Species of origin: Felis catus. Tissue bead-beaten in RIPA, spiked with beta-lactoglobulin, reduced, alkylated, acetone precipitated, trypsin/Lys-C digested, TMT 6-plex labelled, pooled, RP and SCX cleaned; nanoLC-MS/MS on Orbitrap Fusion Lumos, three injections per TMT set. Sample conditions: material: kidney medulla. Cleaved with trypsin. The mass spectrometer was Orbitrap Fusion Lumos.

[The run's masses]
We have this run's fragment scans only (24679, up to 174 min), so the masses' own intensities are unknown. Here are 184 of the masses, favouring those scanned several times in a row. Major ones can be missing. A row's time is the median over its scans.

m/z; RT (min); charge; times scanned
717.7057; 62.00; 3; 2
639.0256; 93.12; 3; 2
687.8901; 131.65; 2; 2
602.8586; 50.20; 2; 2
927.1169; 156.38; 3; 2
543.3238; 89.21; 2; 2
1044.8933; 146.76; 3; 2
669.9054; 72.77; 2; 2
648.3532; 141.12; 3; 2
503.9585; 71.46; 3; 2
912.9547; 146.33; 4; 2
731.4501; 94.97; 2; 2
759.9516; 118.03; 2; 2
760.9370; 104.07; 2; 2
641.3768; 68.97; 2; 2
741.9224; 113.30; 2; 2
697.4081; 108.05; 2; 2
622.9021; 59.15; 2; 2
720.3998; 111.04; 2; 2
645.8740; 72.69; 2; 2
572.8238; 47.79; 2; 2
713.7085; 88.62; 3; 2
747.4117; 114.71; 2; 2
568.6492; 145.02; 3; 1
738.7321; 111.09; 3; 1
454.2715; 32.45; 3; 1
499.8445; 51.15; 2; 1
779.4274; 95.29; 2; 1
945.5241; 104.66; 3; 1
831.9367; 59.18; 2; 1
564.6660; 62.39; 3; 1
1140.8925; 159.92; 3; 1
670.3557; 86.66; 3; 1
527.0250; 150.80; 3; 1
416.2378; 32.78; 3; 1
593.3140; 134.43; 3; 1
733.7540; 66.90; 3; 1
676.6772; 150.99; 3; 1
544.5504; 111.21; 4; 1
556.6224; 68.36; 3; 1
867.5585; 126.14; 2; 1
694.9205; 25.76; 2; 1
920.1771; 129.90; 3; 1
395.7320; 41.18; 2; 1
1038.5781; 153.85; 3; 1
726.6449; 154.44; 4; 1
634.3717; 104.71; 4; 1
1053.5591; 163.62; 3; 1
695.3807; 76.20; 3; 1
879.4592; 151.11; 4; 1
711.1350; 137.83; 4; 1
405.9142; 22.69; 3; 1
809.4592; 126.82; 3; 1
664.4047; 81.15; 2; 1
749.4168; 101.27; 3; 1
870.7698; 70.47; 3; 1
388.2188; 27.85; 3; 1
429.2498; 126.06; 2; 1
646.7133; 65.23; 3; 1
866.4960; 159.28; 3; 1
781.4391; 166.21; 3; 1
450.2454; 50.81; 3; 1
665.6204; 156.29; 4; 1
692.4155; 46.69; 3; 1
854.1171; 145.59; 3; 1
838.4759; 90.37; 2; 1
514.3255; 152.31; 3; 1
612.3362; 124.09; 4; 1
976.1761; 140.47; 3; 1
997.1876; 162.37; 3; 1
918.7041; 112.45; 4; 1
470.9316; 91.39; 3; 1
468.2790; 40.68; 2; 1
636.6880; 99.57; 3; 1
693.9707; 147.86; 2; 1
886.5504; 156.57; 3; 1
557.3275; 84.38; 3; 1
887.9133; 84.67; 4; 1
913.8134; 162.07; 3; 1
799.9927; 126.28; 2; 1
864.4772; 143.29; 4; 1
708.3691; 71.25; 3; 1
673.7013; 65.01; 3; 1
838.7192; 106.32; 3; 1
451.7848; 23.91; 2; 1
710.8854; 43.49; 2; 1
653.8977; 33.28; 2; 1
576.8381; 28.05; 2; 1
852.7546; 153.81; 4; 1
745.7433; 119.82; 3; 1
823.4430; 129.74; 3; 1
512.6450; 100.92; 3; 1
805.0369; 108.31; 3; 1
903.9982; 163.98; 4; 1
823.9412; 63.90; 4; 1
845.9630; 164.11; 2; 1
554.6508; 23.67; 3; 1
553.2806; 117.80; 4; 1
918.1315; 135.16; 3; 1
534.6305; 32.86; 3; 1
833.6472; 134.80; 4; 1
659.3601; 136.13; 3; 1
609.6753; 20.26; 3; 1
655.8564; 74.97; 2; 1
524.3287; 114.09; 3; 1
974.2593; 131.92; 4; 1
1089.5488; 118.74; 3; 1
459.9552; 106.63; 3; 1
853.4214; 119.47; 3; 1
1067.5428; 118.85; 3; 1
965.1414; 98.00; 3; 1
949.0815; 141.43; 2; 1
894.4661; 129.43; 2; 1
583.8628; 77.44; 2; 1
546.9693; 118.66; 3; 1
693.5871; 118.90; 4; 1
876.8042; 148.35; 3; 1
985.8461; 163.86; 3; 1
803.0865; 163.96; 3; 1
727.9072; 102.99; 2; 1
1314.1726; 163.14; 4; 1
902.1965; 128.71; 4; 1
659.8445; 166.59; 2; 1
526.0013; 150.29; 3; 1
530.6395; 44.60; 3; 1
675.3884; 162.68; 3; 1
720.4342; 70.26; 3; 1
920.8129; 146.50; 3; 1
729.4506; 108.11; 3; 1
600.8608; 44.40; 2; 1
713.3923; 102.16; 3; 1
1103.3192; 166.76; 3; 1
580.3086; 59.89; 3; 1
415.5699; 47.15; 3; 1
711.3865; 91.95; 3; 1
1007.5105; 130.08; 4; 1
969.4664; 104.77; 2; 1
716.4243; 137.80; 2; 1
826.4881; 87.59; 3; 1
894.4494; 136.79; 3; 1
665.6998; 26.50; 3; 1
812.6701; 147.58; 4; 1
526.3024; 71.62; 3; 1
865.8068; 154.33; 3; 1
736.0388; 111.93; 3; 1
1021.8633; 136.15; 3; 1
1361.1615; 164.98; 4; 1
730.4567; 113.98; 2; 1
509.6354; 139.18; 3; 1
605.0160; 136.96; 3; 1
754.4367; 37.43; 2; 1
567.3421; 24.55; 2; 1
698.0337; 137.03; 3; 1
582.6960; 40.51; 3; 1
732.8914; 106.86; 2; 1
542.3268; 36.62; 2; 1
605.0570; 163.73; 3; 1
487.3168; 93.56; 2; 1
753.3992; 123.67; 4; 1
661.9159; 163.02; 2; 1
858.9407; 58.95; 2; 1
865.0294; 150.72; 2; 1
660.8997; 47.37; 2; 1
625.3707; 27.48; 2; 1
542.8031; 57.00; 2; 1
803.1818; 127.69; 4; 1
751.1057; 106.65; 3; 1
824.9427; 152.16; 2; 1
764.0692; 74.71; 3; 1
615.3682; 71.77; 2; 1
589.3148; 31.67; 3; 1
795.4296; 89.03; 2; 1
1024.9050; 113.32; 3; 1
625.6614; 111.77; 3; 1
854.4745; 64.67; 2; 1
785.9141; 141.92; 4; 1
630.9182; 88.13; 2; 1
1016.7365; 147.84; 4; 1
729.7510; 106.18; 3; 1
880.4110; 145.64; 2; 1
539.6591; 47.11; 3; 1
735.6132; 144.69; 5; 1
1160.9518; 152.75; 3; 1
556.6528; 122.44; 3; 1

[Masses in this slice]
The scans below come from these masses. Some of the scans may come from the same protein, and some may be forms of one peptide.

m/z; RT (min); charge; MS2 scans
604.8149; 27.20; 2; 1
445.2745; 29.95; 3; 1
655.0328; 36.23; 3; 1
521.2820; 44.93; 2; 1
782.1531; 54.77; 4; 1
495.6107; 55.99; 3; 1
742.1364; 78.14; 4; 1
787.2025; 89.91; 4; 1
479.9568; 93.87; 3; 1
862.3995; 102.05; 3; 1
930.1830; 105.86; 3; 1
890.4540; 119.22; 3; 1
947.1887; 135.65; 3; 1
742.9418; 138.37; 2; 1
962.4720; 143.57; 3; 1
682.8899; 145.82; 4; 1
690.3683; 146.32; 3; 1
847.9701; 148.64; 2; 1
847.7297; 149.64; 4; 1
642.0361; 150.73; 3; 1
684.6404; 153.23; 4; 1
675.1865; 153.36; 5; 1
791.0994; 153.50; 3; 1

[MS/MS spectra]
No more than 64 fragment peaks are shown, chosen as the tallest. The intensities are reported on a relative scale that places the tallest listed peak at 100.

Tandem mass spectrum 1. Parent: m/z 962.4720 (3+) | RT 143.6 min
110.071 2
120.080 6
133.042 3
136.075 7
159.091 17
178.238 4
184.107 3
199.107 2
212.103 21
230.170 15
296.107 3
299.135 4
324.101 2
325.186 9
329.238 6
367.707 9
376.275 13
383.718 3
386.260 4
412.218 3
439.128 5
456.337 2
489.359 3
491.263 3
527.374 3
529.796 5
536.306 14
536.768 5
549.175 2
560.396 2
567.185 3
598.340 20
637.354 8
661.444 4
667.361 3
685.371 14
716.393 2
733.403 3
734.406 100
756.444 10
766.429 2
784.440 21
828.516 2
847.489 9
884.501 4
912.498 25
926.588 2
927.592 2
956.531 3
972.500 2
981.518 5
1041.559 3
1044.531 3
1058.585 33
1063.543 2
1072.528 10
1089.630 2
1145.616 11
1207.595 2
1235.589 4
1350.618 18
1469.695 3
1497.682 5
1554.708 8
Potential peptides:
1) [+229.1629]-VGPDSVQC[+57.0215]YDFGWSPNLPTC[+57.0215]K[+229.1629]: 99%
Protein: Sushi domain-containing protein (CFH, A0ABI7ZF47)
Fragment annotation:
376.275,y1
536.306,y2
637.354,y3
734.406,y4
367.707,y4(2+)
847.489,y5
1058.585,y7
529.796,y7(2+)
1145.616,y8
329.238,b1
386.260,b2
598.340,b4
685.371,b5
784.440,b6
912.498,b7
1072.528,b8
1235.589,b9
1350.618,b10
1497.682,b11
1554.708,b12
716.393,y4-18
1041.559,y7-17
667.361,b5-18
766.429,b6-18
756.444,a6
884.501,a7
1044.531,a8
1207.595,a9
1469.695,a11
184.107,internal PN-28
199.107,internal PT
212.103,internal PN
296.107,internal C[+57.0215]Y-28
299.135,internal SPN
324.101,internal C[+57.0215]Y
325.186,internal PNL
412.218,internal SPNL
439.128,internal C[+57.0215]YD
567.185,internal QC[+57.0215]YD
120.080,F immonium
133.042,C(cam) immonium
136.075,Y immonium
159.091,W immonium
230.170,tag ion

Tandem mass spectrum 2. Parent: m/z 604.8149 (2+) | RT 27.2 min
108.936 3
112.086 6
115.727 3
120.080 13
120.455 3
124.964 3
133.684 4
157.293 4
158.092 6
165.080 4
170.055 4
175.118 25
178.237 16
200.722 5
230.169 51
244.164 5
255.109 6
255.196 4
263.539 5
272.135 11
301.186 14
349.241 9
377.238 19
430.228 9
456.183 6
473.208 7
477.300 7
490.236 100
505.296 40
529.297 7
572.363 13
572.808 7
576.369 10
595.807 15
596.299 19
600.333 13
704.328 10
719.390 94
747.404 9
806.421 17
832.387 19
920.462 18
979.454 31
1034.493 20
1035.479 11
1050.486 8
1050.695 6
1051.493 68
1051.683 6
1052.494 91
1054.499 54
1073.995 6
Potential peptides:
1) [+229.1629]-FQVDSNNR: 99%
Protein: Alpha-2-macroglobulin (A2M, A0ABI7YCN6)
Fragment annotation:
175.118,y1
490.236,y4
704.328,y6
832.387,y7
377.238,b1
505.296,b2
719.390,b4
806.421,b5
920.462,b6
158.092,y1-17
272.135,y2-17
473.208,y4-17
349.241,a1
477.300,a2
576.369,a3
595.807,prec-18(2+)
596.299,prec-17(2+)
112.086,R-17 immonium
120.080,F immonium
230.169,tag ion

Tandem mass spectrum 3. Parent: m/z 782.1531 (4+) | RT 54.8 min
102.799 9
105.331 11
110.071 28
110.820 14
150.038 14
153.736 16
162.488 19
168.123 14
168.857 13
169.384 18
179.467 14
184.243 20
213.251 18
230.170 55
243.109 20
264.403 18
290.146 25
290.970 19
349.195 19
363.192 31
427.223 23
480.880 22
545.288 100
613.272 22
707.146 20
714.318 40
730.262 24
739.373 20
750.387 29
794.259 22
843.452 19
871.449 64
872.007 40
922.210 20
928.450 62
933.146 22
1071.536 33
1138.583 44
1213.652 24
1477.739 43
Potential peptides:
1) [+229.1629]-GNSGPTQINQVVSHPNQPLTITAHDDR: 90%
Protein: Striatin 4 (STRN4, A0ABI8AGN9)
Fragment annotation:
290.146,y2
613.272,y5
714.318,y6
928.450,y8
1138.583,y10
1477.739,y13
739.373,y13(2+)
1071.536,y19(2+)
545.288,b4
871.449,b7
843.452,a7
243.109,internal NQ
110.071,H immonium
230.170,tag ion

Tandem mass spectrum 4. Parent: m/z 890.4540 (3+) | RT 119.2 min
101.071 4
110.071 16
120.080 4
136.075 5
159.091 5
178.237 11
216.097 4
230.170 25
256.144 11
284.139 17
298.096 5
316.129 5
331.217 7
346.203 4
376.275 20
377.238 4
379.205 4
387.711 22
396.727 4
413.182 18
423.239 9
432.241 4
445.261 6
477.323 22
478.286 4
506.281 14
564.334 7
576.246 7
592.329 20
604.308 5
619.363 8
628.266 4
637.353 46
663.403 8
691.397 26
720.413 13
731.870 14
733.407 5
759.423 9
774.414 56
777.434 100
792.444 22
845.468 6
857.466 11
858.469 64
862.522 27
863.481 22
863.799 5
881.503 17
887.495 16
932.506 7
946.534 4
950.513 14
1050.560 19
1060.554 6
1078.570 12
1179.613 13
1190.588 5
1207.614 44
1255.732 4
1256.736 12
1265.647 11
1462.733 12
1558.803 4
Potential peptides:
1) [+229.1629]-TNFVTASQEPWEYIHC[+57.0215]TK[+229.1629]: 99%
Protein: Sushi domain-containing protein (CFH, A0ABI7ZF47)
Fragment annotation:
376.275,y1
477.323,y2
637.353,y3
774.414,y4
387.711,y4(2+)
887.495,y5
1050.560,y6
1462.733,y9
731.870,y9(2+)
331.217,b1
445.261,b2
592.329,b3
691.397,b4
792.444,b5
863.481,b6
950.513,b7
1078.570,b8
1207.614,b9
845.468,b6-18
932.506,b7-18
1060.554,b8-18
1190.588,b9-17
564.334,a3
663.403,a4
1179.613,a9
216.097,internal SQ
256.144,internal PW-28
284.139,internal PW
298.096,internal HC[+57.0215]
316.129,internal WE
413.182,internal EPW
576.246,internal PWEY
101.071,Q immonium
110.071,H immonium
120.080,F immonium
136.075,Y immonium
159.091,W immonium
230.170,tag ion

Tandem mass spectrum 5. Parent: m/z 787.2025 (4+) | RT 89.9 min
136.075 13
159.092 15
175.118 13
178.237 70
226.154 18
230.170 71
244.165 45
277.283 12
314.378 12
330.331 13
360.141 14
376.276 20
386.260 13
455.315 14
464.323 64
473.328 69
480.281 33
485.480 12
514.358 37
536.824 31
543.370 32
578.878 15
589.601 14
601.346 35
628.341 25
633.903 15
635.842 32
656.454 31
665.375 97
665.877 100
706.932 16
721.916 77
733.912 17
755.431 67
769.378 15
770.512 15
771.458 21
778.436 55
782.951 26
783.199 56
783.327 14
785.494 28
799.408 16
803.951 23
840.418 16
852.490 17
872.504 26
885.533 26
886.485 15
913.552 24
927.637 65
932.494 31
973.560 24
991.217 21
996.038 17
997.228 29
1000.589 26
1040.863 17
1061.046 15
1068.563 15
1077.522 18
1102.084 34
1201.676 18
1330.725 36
Potential peptides:
1) [+229.1629]-K[+229.1629]NEELEQLYQEQEVPK[+229.1629]PK[+229.1629]: 99%
Protein: pyridoxal 5'-phosphate synthase (PNPO, A0ABI8AJ43)
Fragment annotation:
376.276,y1
473.328,y2
927.637,y4
464.323,y4(2+)
706.932,y8(2+)
852.490,y10(2+)
480.281,b4(2+)
536.824,b5(2+)
1201.676,b6
601.346,b6(2+)
665.375,b7(2+)
721.916,b8(2+)
455.315,y2-18
782.951,prec-17(4+)
136.075,Y immonium
230.170,tag ion
665.877,b7(2+) 13C
783.199,prec-17(4+) 13C

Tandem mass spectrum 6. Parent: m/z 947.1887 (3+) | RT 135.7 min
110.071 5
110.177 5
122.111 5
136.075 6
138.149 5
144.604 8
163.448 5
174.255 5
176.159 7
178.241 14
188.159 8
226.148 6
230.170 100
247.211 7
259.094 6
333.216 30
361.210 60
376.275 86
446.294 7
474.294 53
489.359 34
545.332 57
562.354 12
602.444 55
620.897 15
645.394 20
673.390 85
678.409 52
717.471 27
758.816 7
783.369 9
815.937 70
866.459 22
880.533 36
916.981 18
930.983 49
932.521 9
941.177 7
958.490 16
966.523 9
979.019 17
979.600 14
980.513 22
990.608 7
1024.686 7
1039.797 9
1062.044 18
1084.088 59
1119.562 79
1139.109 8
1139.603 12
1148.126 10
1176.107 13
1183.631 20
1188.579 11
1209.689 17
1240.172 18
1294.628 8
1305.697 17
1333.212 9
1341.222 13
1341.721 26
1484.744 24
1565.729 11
Potential peptides:
1) [+229.1629]-MLAQPLK[+229.1629]DC[+57.0215]DTEVYDIIK[+229.1629]: 99%
Protein: Serine hydroxymethyltransferase (SHMT1, A0ABI7XTY9)
Fragment annotation:
376.275,y1
489.359,y2
602.444,y3
717.471,y4
880.533,y5
979.600,y6
1209.689,y8
1484.744,y10
979.019,y12(2+)
1084.088,y14(2+)
1148.126,y15(2+)
1183.631,y16(2+)
1240.172,y17(2+)
361.210,b1
474.294,b2
545.332,b3
673.390,b4
620.897,b7(2+)
678.409,b8(2+)
815.937,b10(2+)
866.459,b11(2+)
930.983,b12(2+)
980.513,b13(2+)
1062.044,b14(2+)
1119.562,b15(2+)
1176.107,b16(2+)
1139.109,y15-18(2+)
1139.603,y15-17(2+)
333.216,a1
446.294,a2
645.394,a4
941.177,prec-18(3+)
958.490,internal PLK[+229.1629]DC[+57.0215]D
136.075,Y immonium
230.170,tag ion

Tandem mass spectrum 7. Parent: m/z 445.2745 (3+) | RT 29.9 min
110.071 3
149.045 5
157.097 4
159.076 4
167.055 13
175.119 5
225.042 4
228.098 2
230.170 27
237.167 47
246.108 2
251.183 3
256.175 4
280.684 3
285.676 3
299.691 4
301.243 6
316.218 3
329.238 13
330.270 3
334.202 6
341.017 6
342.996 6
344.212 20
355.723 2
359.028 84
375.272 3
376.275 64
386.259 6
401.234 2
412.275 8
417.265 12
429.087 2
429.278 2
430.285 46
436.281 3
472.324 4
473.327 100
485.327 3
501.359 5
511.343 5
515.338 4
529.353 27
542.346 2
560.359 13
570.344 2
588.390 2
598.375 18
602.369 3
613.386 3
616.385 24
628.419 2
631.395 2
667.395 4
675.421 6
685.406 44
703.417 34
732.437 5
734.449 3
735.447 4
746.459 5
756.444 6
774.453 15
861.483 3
Potential peptides:
1) [+229.1629]-VALSSSSPK[+229.1629]: 35%
Protein: JmjC domain-containing protein (JMJD1C, A0ABI7YFS9), if the peptide is right
Fragment annotation:
376.275,y1
473.327,y2
237.167,y2(2+)
560.359,y3
280.684,y3(2+)
329.238,b1
774.453,b6
861.483,b7
542.346,y3-18
756.444,b6-18
301.243,a1
746.459,a6
230.170,tag ion

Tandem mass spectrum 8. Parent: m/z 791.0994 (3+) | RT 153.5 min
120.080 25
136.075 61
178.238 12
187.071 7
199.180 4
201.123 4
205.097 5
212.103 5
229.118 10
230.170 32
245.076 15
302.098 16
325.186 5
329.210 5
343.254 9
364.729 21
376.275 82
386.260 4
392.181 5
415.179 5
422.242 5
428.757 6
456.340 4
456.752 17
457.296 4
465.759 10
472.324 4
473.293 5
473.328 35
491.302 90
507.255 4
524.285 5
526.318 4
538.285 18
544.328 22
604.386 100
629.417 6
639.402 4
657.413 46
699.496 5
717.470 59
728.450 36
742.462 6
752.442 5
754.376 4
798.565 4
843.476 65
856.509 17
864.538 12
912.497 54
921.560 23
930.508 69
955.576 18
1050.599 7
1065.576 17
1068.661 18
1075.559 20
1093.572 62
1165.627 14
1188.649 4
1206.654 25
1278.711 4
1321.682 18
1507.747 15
Potential peptides:
1) [+229.1629]-LGGSLADSYLDEGFLLDK[+229.1629]: 99%
Protein: T-complex protein 1 subunit beta (CCT2, A0ABI7WXP9)
Fragment annotation:
376.275,y1
491.302,y2
604.386,y3
717.470,y4
864.538,y5
921.560,y6
1050.599,y7
1165.627,y8
1278.711,y9
343.254,b1
457.296,b3
544.328,b4
657.413,b5
728.450,b6
843.476,b7
930.508,b8
1093.572,b9
1206.654,b10
1321.682,b11
1507.747,b13
473.293,y2-18
526.318,b4-18
639.402,b5-18
912.497,b8-18
1075.559,b9-18
1188.649,b10-18
629.417,a5
1065.576,a9
187.071,internal AD
201.123,internal SL
205.097,internal GF
229.118,internal LD
245.076,internal DE
302.098,internal DEG
392.181,internal YLD
415.179,internal LDEG
120.080,F immonium
136.075,Y immonium
230.170,tag ion

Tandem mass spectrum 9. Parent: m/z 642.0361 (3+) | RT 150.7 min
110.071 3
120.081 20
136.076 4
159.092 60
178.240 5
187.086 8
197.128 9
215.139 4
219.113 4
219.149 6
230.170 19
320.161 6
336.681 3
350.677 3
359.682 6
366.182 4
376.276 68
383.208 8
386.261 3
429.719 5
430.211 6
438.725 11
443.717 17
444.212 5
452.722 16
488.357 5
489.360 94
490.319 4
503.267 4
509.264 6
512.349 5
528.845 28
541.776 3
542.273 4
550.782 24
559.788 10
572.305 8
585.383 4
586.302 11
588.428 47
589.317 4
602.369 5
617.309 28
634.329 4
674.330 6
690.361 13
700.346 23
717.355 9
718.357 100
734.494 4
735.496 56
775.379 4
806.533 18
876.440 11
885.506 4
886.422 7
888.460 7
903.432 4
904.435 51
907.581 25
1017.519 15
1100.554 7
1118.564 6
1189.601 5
Potential peptides:
1) [+229.1629]-SEGNTWLTAFVLK[+229.1629]: 99%
Protein: Alpha-2-macroglobulin (A2M, A0ABI7YCN6)
Fragment annotation:
376.276,y1
489.360,y2
588.428,y3
735.496,y4
806.533,y5
907.581,y6
503.267,b3
617.309,b4
718.357,b5
904.435,b6
1017.519,b7
1118.564,b8
1189.601,b9
700.346,b5-18
886.422,b6-18
1100.554,b8-18
589.317,a4
690.361,a5
876.440,a6
197.128,internal LT-18
215.139,internal LT
219.113,internal AF
320.161,internal TAF
120.081,F immonium
159.092,W immonium
230.170,tag ion

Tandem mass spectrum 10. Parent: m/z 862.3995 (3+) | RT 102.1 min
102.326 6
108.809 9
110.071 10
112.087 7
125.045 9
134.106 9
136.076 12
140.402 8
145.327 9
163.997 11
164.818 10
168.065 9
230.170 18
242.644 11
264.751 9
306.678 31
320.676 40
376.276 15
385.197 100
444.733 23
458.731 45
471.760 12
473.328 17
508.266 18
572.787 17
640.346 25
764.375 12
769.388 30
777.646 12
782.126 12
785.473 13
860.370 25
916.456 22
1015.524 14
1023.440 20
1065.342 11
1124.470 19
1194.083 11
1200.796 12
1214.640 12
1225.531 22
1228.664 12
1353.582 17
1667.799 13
Potential peptides:
1) [+229.1629]-C[+57.0215]LHEFVESQTTYYAQC[+57.0215]YR via the M+1 peak: 99%
Protein: Endophilin-B2 (SH3GLB2, A0ABI8AJV0)
Fragment annotation:
860.370,y6
1023.440,y7
1225.531,y9
1353.582,y10
640.346,b3
320.676,b3(2+)
769.388,b4
385.197,b4(2+)
916.456,b5
458.731,b5(2+)
1015.524,b6
508.266,b6(2+)
572.787,b7(2+)
110.071,H immonium
112.087,R-17 immonium
136.076,Y immonium
230.170,tag ion

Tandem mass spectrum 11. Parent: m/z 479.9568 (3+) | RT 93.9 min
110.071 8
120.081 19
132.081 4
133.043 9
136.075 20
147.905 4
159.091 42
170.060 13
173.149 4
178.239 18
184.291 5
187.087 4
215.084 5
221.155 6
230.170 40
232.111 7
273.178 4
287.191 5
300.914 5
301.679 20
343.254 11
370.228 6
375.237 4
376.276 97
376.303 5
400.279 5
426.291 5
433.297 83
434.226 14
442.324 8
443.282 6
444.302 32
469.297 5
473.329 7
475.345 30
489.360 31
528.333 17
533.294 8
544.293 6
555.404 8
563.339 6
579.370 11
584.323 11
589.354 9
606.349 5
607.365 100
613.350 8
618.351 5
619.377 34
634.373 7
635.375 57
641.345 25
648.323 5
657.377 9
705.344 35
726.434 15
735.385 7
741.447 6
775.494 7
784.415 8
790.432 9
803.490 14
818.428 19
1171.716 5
Potential peptides:
1) [+229.1629]-LTYPVC[+57.0215]VK[+229.1629]: 99%
Protein: Sushi domain-containing protein (CFH, A0ABI7ZF47)
Fragment annotation:
376.276,y1
475.345,y2
635.375,y3
343.254,b1
444.302,b2
607.365,b3
803.490,b5
618.351,y3-17
426.291,b2-18
589.354,b3-18
579.370,a3
775.494,a5
133.043,C(cam) immonium
136.075,Y immonium
230.170,tag ion

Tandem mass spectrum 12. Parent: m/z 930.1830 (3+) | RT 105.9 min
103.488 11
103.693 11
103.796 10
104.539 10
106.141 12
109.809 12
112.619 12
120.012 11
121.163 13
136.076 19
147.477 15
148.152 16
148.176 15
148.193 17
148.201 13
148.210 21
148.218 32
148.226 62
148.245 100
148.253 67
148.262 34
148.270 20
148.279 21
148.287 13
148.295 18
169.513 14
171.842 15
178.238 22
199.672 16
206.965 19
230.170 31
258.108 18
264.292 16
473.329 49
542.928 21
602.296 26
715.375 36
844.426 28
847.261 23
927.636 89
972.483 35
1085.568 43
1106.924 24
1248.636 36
Relative to scan 5, the neutral mass is about 357.25 Da lighter. The peaks in common include that scan's y2 and y4. Moved by the same mass: scan 5's b6 to 844.426 (b5 here).
Potential peptides:
1) [+229.1629]-NEELEQLYQEQEVPK[+229.1629]PK[+229.1629]: 99%
Protein: pyridoxal 5'-phosphate synthase (PNPO, A0ABI8AJ43)
Fragment annotation:
473.329,y2
927.636,y4
602.296,b3
715.375,b4
844.426,b5
972.483,b6
1085.568,b7
1248.636,b8
136.076,Y immonium
230.170,tag ion

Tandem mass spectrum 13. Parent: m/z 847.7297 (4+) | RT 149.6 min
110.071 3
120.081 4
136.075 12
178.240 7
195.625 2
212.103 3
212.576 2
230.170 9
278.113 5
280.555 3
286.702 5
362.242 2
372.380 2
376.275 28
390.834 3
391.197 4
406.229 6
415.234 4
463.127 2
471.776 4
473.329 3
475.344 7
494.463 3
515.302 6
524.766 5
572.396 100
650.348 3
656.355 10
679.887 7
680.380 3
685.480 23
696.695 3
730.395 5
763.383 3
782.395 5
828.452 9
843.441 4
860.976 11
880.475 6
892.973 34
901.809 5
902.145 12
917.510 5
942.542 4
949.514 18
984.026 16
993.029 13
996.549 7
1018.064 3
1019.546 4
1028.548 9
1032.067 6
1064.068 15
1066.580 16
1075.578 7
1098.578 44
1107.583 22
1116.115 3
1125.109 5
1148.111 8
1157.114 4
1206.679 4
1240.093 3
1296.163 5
Potential peptides:
1) [+229.1629]-AVDQSVLLM[+15.9949]RPEAELSAASVYNLLPVK[+229.1629]: 99%
Protein: Alpha-2-macroglobulin (A2M, A0ABI7YCN6)
Fragment annotation:
376.275,y1
475.344,y2
572.396,y3
286.702,y3(2+)
685.480,y4
515.302,b3
730.395,b5
942.542,b7
679.887,b10(2+)
828.452,b13(2+)
892.973,b14(2+)
949.514,b15(2+)
993.029,b16(2+)
1028.548,b17(2+)
1064.068,b18(2+)
1107.583,b19(2+)
1157.114,b20(2+)
984.026,b16-18(2+)
1019.546,b17-18(2+)
1098.578,b19-18(2+)
1148.111,b20-18(2+)
278.113,internal YN
391.197,internal YNL
136.075,Y immonium
230.170,tag ion

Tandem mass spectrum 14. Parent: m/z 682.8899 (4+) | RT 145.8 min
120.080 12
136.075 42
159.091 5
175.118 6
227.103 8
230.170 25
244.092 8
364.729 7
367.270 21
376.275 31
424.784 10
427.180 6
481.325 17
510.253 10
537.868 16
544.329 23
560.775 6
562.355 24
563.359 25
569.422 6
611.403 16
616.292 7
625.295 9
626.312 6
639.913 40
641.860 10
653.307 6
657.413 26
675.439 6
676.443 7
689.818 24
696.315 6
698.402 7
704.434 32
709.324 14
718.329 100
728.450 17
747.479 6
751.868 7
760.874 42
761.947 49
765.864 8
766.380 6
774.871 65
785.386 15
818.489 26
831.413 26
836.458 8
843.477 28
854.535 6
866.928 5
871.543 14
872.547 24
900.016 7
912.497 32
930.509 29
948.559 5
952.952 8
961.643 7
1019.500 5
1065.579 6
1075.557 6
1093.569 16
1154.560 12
Against scan 8, this peptide measures about 357.25 Da heavier. The peaks in common include scan 8's b4, b5, b6, b7, b8, b9 and y1. Shifted by that mass: scan 8's y3 to 961.643 (y4 here).
Potential peptides:
1) [+229.1629]-LGGSLADSYLDEGFLLDK[+229.1629]K[+229.1629]: 99%
Protein: T-complex protein 1 subunit beta (CCT2, A0ABI7WXP9)
Fragment annotation:
376.275,y1
367.270,y2(2+)
424.784,y3(2+)
961.643,y4
481.325,y4(2+)
537.868,y5(2+)
611.403,y6(2+)
639.913,y7(2+)
704.434,y8(2+)
761.947,y9(2+)
818.489,y10(2+)
900.016,y11(2+)
544.329,b4
657.413,b5
728.450,b6
843.477,b7
930.509,b8
1093.569,b9
912.497,b8-18
1075.557,b9-18
1065.579,a9
120.080,F immonium
136.075,Y immonium
230.170,tag ion

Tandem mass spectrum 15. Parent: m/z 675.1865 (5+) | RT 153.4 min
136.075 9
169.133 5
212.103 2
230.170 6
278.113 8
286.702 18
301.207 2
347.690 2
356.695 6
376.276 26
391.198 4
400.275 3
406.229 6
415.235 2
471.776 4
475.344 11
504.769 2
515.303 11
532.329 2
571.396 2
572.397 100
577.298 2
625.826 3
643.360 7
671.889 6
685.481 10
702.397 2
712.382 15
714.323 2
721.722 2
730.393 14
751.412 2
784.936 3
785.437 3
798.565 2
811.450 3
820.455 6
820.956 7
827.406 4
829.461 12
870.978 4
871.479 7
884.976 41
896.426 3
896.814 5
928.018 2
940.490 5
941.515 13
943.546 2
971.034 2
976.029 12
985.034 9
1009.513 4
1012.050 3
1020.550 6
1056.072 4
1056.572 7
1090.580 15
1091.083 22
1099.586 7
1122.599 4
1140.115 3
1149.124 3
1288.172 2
Compared with scan 13, this peptide measures about 15.99 Da lighter. Shared peaks include that scan's b3, b5, y1, y2, y3, y3(2+) and y4. Shifted by that mass, divided by the ion's charge: that scan's b10(2+) to 671.889, b13(2+) to 820.455, b14(2+) to 884.976, b15(2+) to 941.515, b16(2+) to 985.034.
Potential peptides:
1) [+229.1629]-AVDQSVLLMRPEAELSAASVYNLLPVK[+229.1629]: 99%
Protein: Alpha-2-macroglobulin (A2M, A0ABI7YCN6)
Fragment annotation:
376.276,y1
475.344,y2
572.397,y3
286.702,y3(2+)
685.481,y4
798.565,y5
301.207,b1
400.275,b2
515.303,b3
643.360,b4
730.393,b5
829.461,b6
671.889,b10(2+)
784.936,b12(2+)
820.455,b13(2+)
884.976,b14(2+)
941.515,b15(2+)
985.034,b16(2+)
1020.550,b17(2+)
1056.072,b18(2+)
1099.586,b19(2+)
1149.124,b20(2+)
712.382,b5-18
811.450,b6-18
976.029,b16-18(2+)
1090.580,b19-18(2+)
1091.083,b19-17(2+)
1140.115,b20-18(2+)
702.397,a5
278.113,internal YN
391.198,internal YNL
136.075,Y immonium
230.170,tag ion
785.437,b12(2+) 13C
820.956,b13(2+) 13C
1056.572,b18(2+) 13C

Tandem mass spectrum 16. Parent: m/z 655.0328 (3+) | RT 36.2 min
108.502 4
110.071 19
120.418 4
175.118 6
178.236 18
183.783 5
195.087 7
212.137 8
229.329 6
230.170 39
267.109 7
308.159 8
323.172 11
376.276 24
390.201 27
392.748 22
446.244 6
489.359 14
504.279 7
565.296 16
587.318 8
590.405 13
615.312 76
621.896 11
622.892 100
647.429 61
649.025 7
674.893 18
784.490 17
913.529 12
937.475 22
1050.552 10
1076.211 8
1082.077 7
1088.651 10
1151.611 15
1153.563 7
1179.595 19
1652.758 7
Potential peptides:
1) [+229.1629]-C[+57.0215]PQPPQIEHGTIK[+229.1629]: 99%
Protein: Sushi domain-containing protein (CFH, A0ABI7ZF47)
Fragment annotation:
376.276,y1
489.359,y2
590.405,y3
647.429,y4
784.490,y5
392.748,y5(2+)
913.529,y6
674.893,y10(2+)
390.201,b1
615.312,b3
937.475,b6
1050.552,b7
1179.595,b8
587.318,a3
1151.611,a8
649.025,prec-18(3+)
195.087,internal HG
267.109,internal EH
323.172,internal PQP
565.296,internal PPQIE
110.071,H immonium
230.170,tag ion

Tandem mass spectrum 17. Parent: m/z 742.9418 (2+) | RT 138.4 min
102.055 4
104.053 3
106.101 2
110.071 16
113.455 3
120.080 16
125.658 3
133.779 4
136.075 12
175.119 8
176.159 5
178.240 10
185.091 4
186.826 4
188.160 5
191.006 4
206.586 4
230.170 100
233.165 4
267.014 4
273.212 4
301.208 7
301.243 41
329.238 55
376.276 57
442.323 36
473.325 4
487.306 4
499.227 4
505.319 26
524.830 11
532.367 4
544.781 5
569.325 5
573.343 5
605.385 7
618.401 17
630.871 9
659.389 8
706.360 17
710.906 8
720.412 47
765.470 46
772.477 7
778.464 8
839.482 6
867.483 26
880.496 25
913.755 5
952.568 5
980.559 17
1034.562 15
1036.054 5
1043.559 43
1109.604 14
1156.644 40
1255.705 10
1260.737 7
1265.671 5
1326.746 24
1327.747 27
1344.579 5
Potential peptides:
1) [+229.1629]-VIYDFIEK[+229.1629]: 99%
Protein: WASP like actin nucleation promoting factor (WASL, A0ABI7W1E7)
Fragment annotation:
376.276,y1
505.319,y2
618.401,y3
765.470,y4
880.496,y5
1043.559,y6
1156.644,y7
329.238,b1
442.323,b2
605.385,b3
720.412,b4
867.483,b5
980.559,b6
1109.604,b7
487.306,y2-18
301.243,a1
839.482,a5
952.568,a6
102.055,E immonium
120.080,F immonium
136.075,Y immonium
230.170,tag ion

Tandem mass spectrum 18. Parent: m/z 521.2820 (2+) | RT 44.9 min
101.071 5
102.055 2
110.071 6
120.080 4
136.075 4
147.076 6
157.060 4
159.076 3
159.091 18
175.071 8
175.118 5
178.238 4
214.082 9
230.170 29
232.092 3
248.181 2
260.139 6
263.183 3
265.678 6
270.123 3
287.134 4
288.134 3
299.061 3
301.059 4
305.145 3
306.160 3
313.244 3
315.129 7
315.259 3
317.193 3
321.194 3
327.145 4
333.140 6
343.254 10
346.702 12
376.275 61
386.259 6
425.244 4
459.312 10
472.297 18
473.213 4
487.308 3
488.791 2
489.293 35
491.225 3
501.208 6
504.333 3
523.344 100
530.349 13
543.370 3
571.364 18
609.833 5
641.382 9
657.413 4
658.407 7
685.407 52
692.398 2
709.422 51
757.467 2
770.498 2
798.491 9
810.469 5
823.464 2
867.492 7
Potential peptides:
1) SSGTWFK[+229.1629]: 98%
Protein: Sushi domain-containing protein (CFH, A0ABI7ZF47)
Fragment annotation:
376.275,y1
523.344,y2
709.422,y3
810.469,y4
867.492,y5
175.071,b2
232.092,b3
333.140,b4
692.398,y3-17
425.244,y5-18(2+)
157.060,b2-18
214.082,b3-18
315.129,b4-18
501.208,b5-18
147.076,a2
305.145,a4
159.076,internal GT
260.139,internal TW-28
270.123,internal TW-18
288.134,internal TW
120.080,F immonium
159.091,W immonium
230.170,tag ion

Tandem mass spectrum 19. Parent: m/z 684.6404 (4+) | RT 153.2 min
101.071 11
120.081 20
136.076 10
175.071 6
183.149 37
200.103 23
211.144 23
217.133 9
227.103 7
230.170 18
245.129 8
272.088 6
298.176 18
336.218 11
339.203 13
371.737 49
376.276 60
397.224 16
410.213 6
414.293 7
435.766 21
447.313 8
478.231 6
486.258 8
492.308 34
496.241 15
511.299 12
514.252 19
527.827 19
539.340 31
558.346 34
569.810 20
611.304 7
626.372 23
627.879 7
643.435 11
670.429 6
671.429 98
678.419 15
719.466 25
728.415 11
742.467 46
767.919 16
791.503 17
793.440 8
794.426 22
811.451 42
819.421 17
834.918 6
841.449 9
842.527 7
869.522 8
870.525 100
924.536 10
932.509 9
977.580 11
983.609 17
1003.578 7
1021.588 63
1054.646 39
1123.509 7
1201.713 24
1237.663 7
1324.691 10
Potential peptides:
1) [+229.1629]-LASGLAQLAFPLSSEPIQGSYK[+229.1629]: 99%
Protein: Alpha-2-macroglobulin (A2M, A0ABI7YCN6)
Fragment annotation:
376.276,y1
539.340,y2
626.372,y3
811.451,y5
924.536,y6
1021.588,y7
511.299,y7(2+)
1237.663,y9
1324.691,y10
767.919,y12(2+)
841.449,y13(2+)
414.293,b2
558.346,b4
671.429,b5
742.467,b6
870.525,b7
983.609,b8
1054.646,b9
1201.713,b10
793.440,y5-18
794.426,y5-17
397.224,y5-18(2+)
1003.578,y7-18
643.435,a5
842.527,a7
175.071,internal SS
183.149,internal PL-28
200.103,internal AQ
211.144,internal PL
217.133,internal FP-28
227.103,internal EP
245.129,internal FP
298.176,internal PLS
339.203,internal PIQ
514.252,internal PLSSE
611.304,internal PLSSEP
101.071,Q immonium
120.081,F immonium
136.076,Y immonium
230.170,tag ion

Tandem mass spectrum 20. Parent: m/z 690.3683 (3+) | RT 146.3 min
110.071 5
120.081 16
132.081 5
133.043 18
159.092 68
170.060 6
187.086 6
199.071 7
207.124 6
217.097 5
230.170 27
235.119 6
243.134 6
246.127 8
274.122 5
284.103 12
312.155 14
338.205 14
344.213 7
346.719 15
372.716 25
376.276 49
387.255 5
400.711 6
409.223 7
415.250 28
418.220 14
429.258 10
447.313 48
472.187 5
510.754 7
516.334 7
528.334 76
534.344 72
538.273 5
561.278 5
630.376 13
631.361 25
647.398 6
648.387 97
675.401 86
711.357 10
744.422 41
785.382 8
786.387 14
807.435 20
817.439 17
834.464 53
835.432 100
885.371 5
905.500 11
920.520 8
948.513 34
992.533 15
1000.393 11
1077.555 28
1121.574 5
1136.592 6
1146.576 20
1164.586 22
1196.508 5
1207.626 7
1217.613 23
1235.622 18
Potential peptides:
1) [+229.1629]-NALFC[+57.0215]LESAWNSAK[+229.1629]: 99%
Protein: Alpha-2-macroglobulin (A2M, A0ABI7YCN6)
Fragment annotation:
376.276,y1
447.313,y2
534.344,y3
648.387,y4
834.464,y5
905.500,y6
992.533,y7
1121.574,y8
344.213,b1
415.250,b2
528.334,b3
675.401,b4
835.432,b5
948.513,b6
1077.555,b7
1164.586,b8
1235.622,b9
516.334,y3-18
630.376,y4-18
631.361,y4-17
817.439,y5-17
409.223,y5-17(2+)
1146.576,b8-18
1217.613,b9-18
387.255,a2
807.435,a5
920.520,a6
1136.592,a8
1207.626,a9
243.134,internal LE
246.127,internal C[+57.0215]L-28
274.122,internal C[+57.0215]L
120.081,F immonium
133.043,C(cam) immonium
159.092,W immonium
230.170,tag ion

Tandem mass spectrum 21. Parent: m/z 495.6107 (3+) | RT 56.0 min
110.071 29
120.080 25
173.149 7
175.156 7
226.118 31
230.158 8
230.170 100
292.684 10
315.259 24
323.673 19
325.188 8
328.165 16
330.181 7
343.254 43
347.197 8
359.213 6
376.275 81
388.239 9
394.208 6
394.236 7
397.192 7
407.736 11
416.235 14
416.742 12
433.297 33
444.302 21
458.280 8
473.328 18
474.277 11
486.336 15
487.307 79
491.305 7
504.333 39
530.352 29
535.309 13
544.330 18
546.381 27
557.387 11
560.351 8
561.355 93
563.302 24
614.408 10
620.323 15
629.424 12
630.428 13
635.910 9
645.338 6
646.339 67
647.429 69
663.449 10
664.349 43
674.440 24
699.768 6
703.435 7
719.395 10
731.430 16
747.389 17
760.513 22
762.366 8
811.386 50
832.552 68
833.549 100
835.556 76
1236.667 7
Potential peptides:
1) [+229.1629]-EGFTM[+15.9949]IGQK[+229.1629]: 99%
Protein: Sushi domain-containing protein (CFH, A0ABI7ZF47)
Fragment annotation:
376.275,y1
504.333,y2
561.355,y3
674.440,y4
359.213,b1
416.235,b2
563.302,b3
664.349,b4
811.386,b5
487.307,y2-17
544.330,y3-17
646.339,b4-18
747.389,b5-64
388.239,a2
474.277,prec-64(3+)
120.080,F immonium
230.170,tag ion

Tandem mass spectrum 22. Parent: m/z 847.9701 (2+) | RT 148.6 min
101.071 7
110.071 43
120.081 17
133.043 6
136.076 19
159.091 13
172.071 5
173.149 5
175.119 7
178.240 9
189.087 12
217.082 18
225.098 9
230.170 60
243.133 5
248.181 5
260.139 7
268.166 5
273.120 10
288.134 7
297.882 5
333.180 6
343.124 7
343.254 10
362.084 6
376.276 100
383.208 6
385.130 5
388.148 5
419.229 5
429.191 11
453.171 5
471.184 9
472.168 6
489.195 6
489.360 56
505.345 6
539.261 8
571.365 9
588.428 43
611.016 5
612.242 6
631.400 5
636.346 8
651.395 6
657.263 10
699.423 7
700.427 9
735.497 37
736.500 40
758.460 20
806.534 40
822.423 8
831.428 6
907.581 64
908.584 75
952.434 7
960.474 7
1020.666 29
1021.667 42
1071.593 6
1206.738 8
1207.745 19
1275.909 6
Relative to scan 9, this peptide measures about 229.16 Da lighter. Shared peaks include scan 9's y1, y2, y3, y4, y5 and y6. Shifted by that mass: that scan's b4 to 388.148, b5 to 489.195.
Potential peptides:
1) SEGNTWLTAFVLK[+229.1629]: 99%
Protein: Alpha-2-macroglobulin (A2M, A0ABI7YCN6)
Fragment annotation:
376.276,y1
489.360,y2
588.428,y3
735.497,y4
806.534,y5
907.581,y6
1020.666,y7
1206.738,y8
217.082,b2
388.148,b4
489.195,b5
471.184,b5-18
472.168,b5-17
657.263,b6-18
189.087,a2
172.071,internal GN
260.139,internal TW-28
273.120,internal GNT
288.134,internal TW
419.229,internal TAFV
120.081,F immonium
159.091,W immonium
230.170,tag ion

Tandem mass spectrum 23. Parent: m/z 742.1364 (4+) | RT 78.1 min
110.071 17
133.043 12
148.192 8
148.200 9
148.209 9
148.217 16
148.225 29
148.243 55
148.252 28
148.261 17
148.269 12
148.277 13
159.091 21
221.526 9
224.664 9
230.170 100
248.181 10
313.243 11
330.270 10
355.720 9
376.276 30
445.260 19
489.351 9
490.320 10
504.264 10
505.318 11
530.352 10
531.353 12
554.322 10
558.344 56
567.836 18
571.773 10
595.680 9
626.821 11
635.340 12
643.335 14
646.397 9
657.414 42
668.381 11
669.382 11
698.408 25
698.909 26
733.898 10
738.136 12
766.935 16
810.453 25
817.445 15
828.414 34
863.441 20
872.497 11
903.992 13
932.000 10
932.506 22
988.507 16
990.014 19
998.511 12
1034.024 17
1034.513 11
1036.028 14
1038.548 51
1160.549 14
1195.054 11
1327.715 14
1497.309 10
Potential peptides:
1) [+229.1629]-AGSIVC[+57.0215]GNDGWSHK[+229.1629]PIC[+57.0215]YEK[+229.1629]: 99%
Protein: Sushi domain-containing protein (CFH, A0ABI7ZF47)
Fragment annotation:
376.276,y1
505.318,y2
668.381,y3
828.414,y4
1038.548,y6
698.408,y7(2+)
766.935,y8(2+)
810.453,y9(2+)
932.000,y11(2+)
445.260,b3
558.344,b4
657.414,b5
817.445,b6
988.507,b8
1160.549,b10
643.335,b14(3+)
530.352,a4
110.071,H immonium
133.043,C(cam) immonium
159.091,W immonium
230.170,tag ion
698.909,y7(2+) 13C
932.506,y11(2+) 13C

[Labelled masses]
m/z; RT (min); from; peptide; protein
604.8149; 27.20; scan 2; [+229.1629]-FQVDSNNR; A2M
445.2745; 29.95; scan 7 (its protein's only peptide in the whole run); [+229.1629]-VALSSSSPK[+229.1629] (only a guess); JMJD1C, if the peptide is right (rests on one peptide)
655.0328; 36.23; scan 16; [+229.1629]-C[+57.0215]PQPPQIEHGTIK[+229.1629]; CFH
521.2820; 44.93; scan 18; SSGTWFK[+229.1629]; CFH
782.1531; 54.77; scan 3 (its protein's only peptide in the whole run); [+229.1629]-GNSGPTQINQVVSHPNQPLTITAHDDR; STRN4 (rests on one peptide)
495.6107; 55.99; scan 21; [+229.1629]-EGFTM[+15.9949]IGQK[+229.1629]; CFH
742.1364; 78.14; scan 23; [+229.1629]-AGSIVC[+57.0215]GNDGWSHK[+229.1629]PIC[+57.0215]YEK[+229.1629]; CFH
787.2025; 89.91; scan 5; [+229.1629]-K[+229.1629]NEELEQLYQEQEVPK[+229.1629]PK[+229.1629]; PNPO
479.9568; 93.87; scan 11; [+229.1629]-LTYPVC[+57.0215]VK[+229.1629]; CFH
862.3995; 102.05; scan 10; [+229.1629]-C[+57.0215]LHEFVESQTTYYAQC[+57.0215]YR via the M+1 peak; SH3GLB2
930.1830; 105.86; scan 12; [+229.1629]-NEELEQLYQEQEVPK[+229.1629]PK[+229.1629]; PNPO
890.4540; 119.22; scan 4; [+229.1629]-TNFVTASQEPWEYIHC[+57.0215]TK[+229.1629]; CFH
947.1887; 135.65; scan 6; [+229.1629]-MLAQPLK[+229.1629]DC[+57.0215]DTEVYDIIK[+229.1629]; SHMT1
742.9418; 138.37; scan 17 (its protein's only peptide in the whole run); [+229.1629]-VIYDFIEK[+229.1629]; WASL (rests on one peptide)
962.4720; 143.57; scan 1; [+229.1629]-VGPDSVQC[+57.0215]YDFGWSPNLPTC[+57.0215]K[+229.1629]; CFH
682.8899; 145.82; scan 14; [+229.1629]-LGGSLADSYLDEGFLLDK[+229.1629]K[+229.1629]; CCT2
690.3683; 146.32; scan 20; [+229.1629]-NALFC[+57.0215]LESAWNSAK[+229.1629]; A2M
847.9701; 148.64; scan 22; SEGNTWLTAFVLK[+229.1629]; A2M
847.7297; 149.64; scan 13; [+229.1629]-AVDQSVLLM[+15.9949]RPEAELSAASVYNLLPVK[+229.1629]; A2M
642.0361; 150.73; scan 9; [+229.1629]-SEGNTWLTAFVLK[+229.1629]; A2M
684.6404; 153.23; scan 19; [+229.1629]-LASGLAQLAFPLSSEPIQGSYK[+229.1629]; A2M
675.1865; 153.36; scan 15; [+229.1629]-AVDQSVLLMRPEAELSAASVYNLLPVK[+229.1629]; A2M
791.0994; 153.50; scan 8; [+229.1629]-LGGSLADSYLDEGFLLDK[+229.1629]; CCT2

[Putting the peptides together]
- Scans 1, 4, 11, 16, 18, 21 and 23: 7 peptides of Sushi domain-containing protein (CFH, A0ABI7ZF47). These scans cover residues 359-376, 521-527, 547-566, 603-623, 721-729, 869-881 and 1171-1178 of its 1181 residues.
- Scans 2, 9, 13, 15, 19, 20 and 22: 5 peptides of Alpha-2-macroglobulin (A2M, A0ABI7YCN6). These scans cover residues 172-193, 588-614, 1025-1037, 1113-1126 and 1280-1287 of its 1464 residues.
- Scans 5 and 12: 2 peptides of pyridoxal 5'-phosphate synthase (PNPO, A0ABI8AJ43). These scans cover residues 186-203 of its 260 residues.
- Scans 8 and 14: 2 peptides of T-complex protein 1 subunit beta (CCT2, A0ABI7WXP9). These scans cover residues 205-223 of its 535 residues.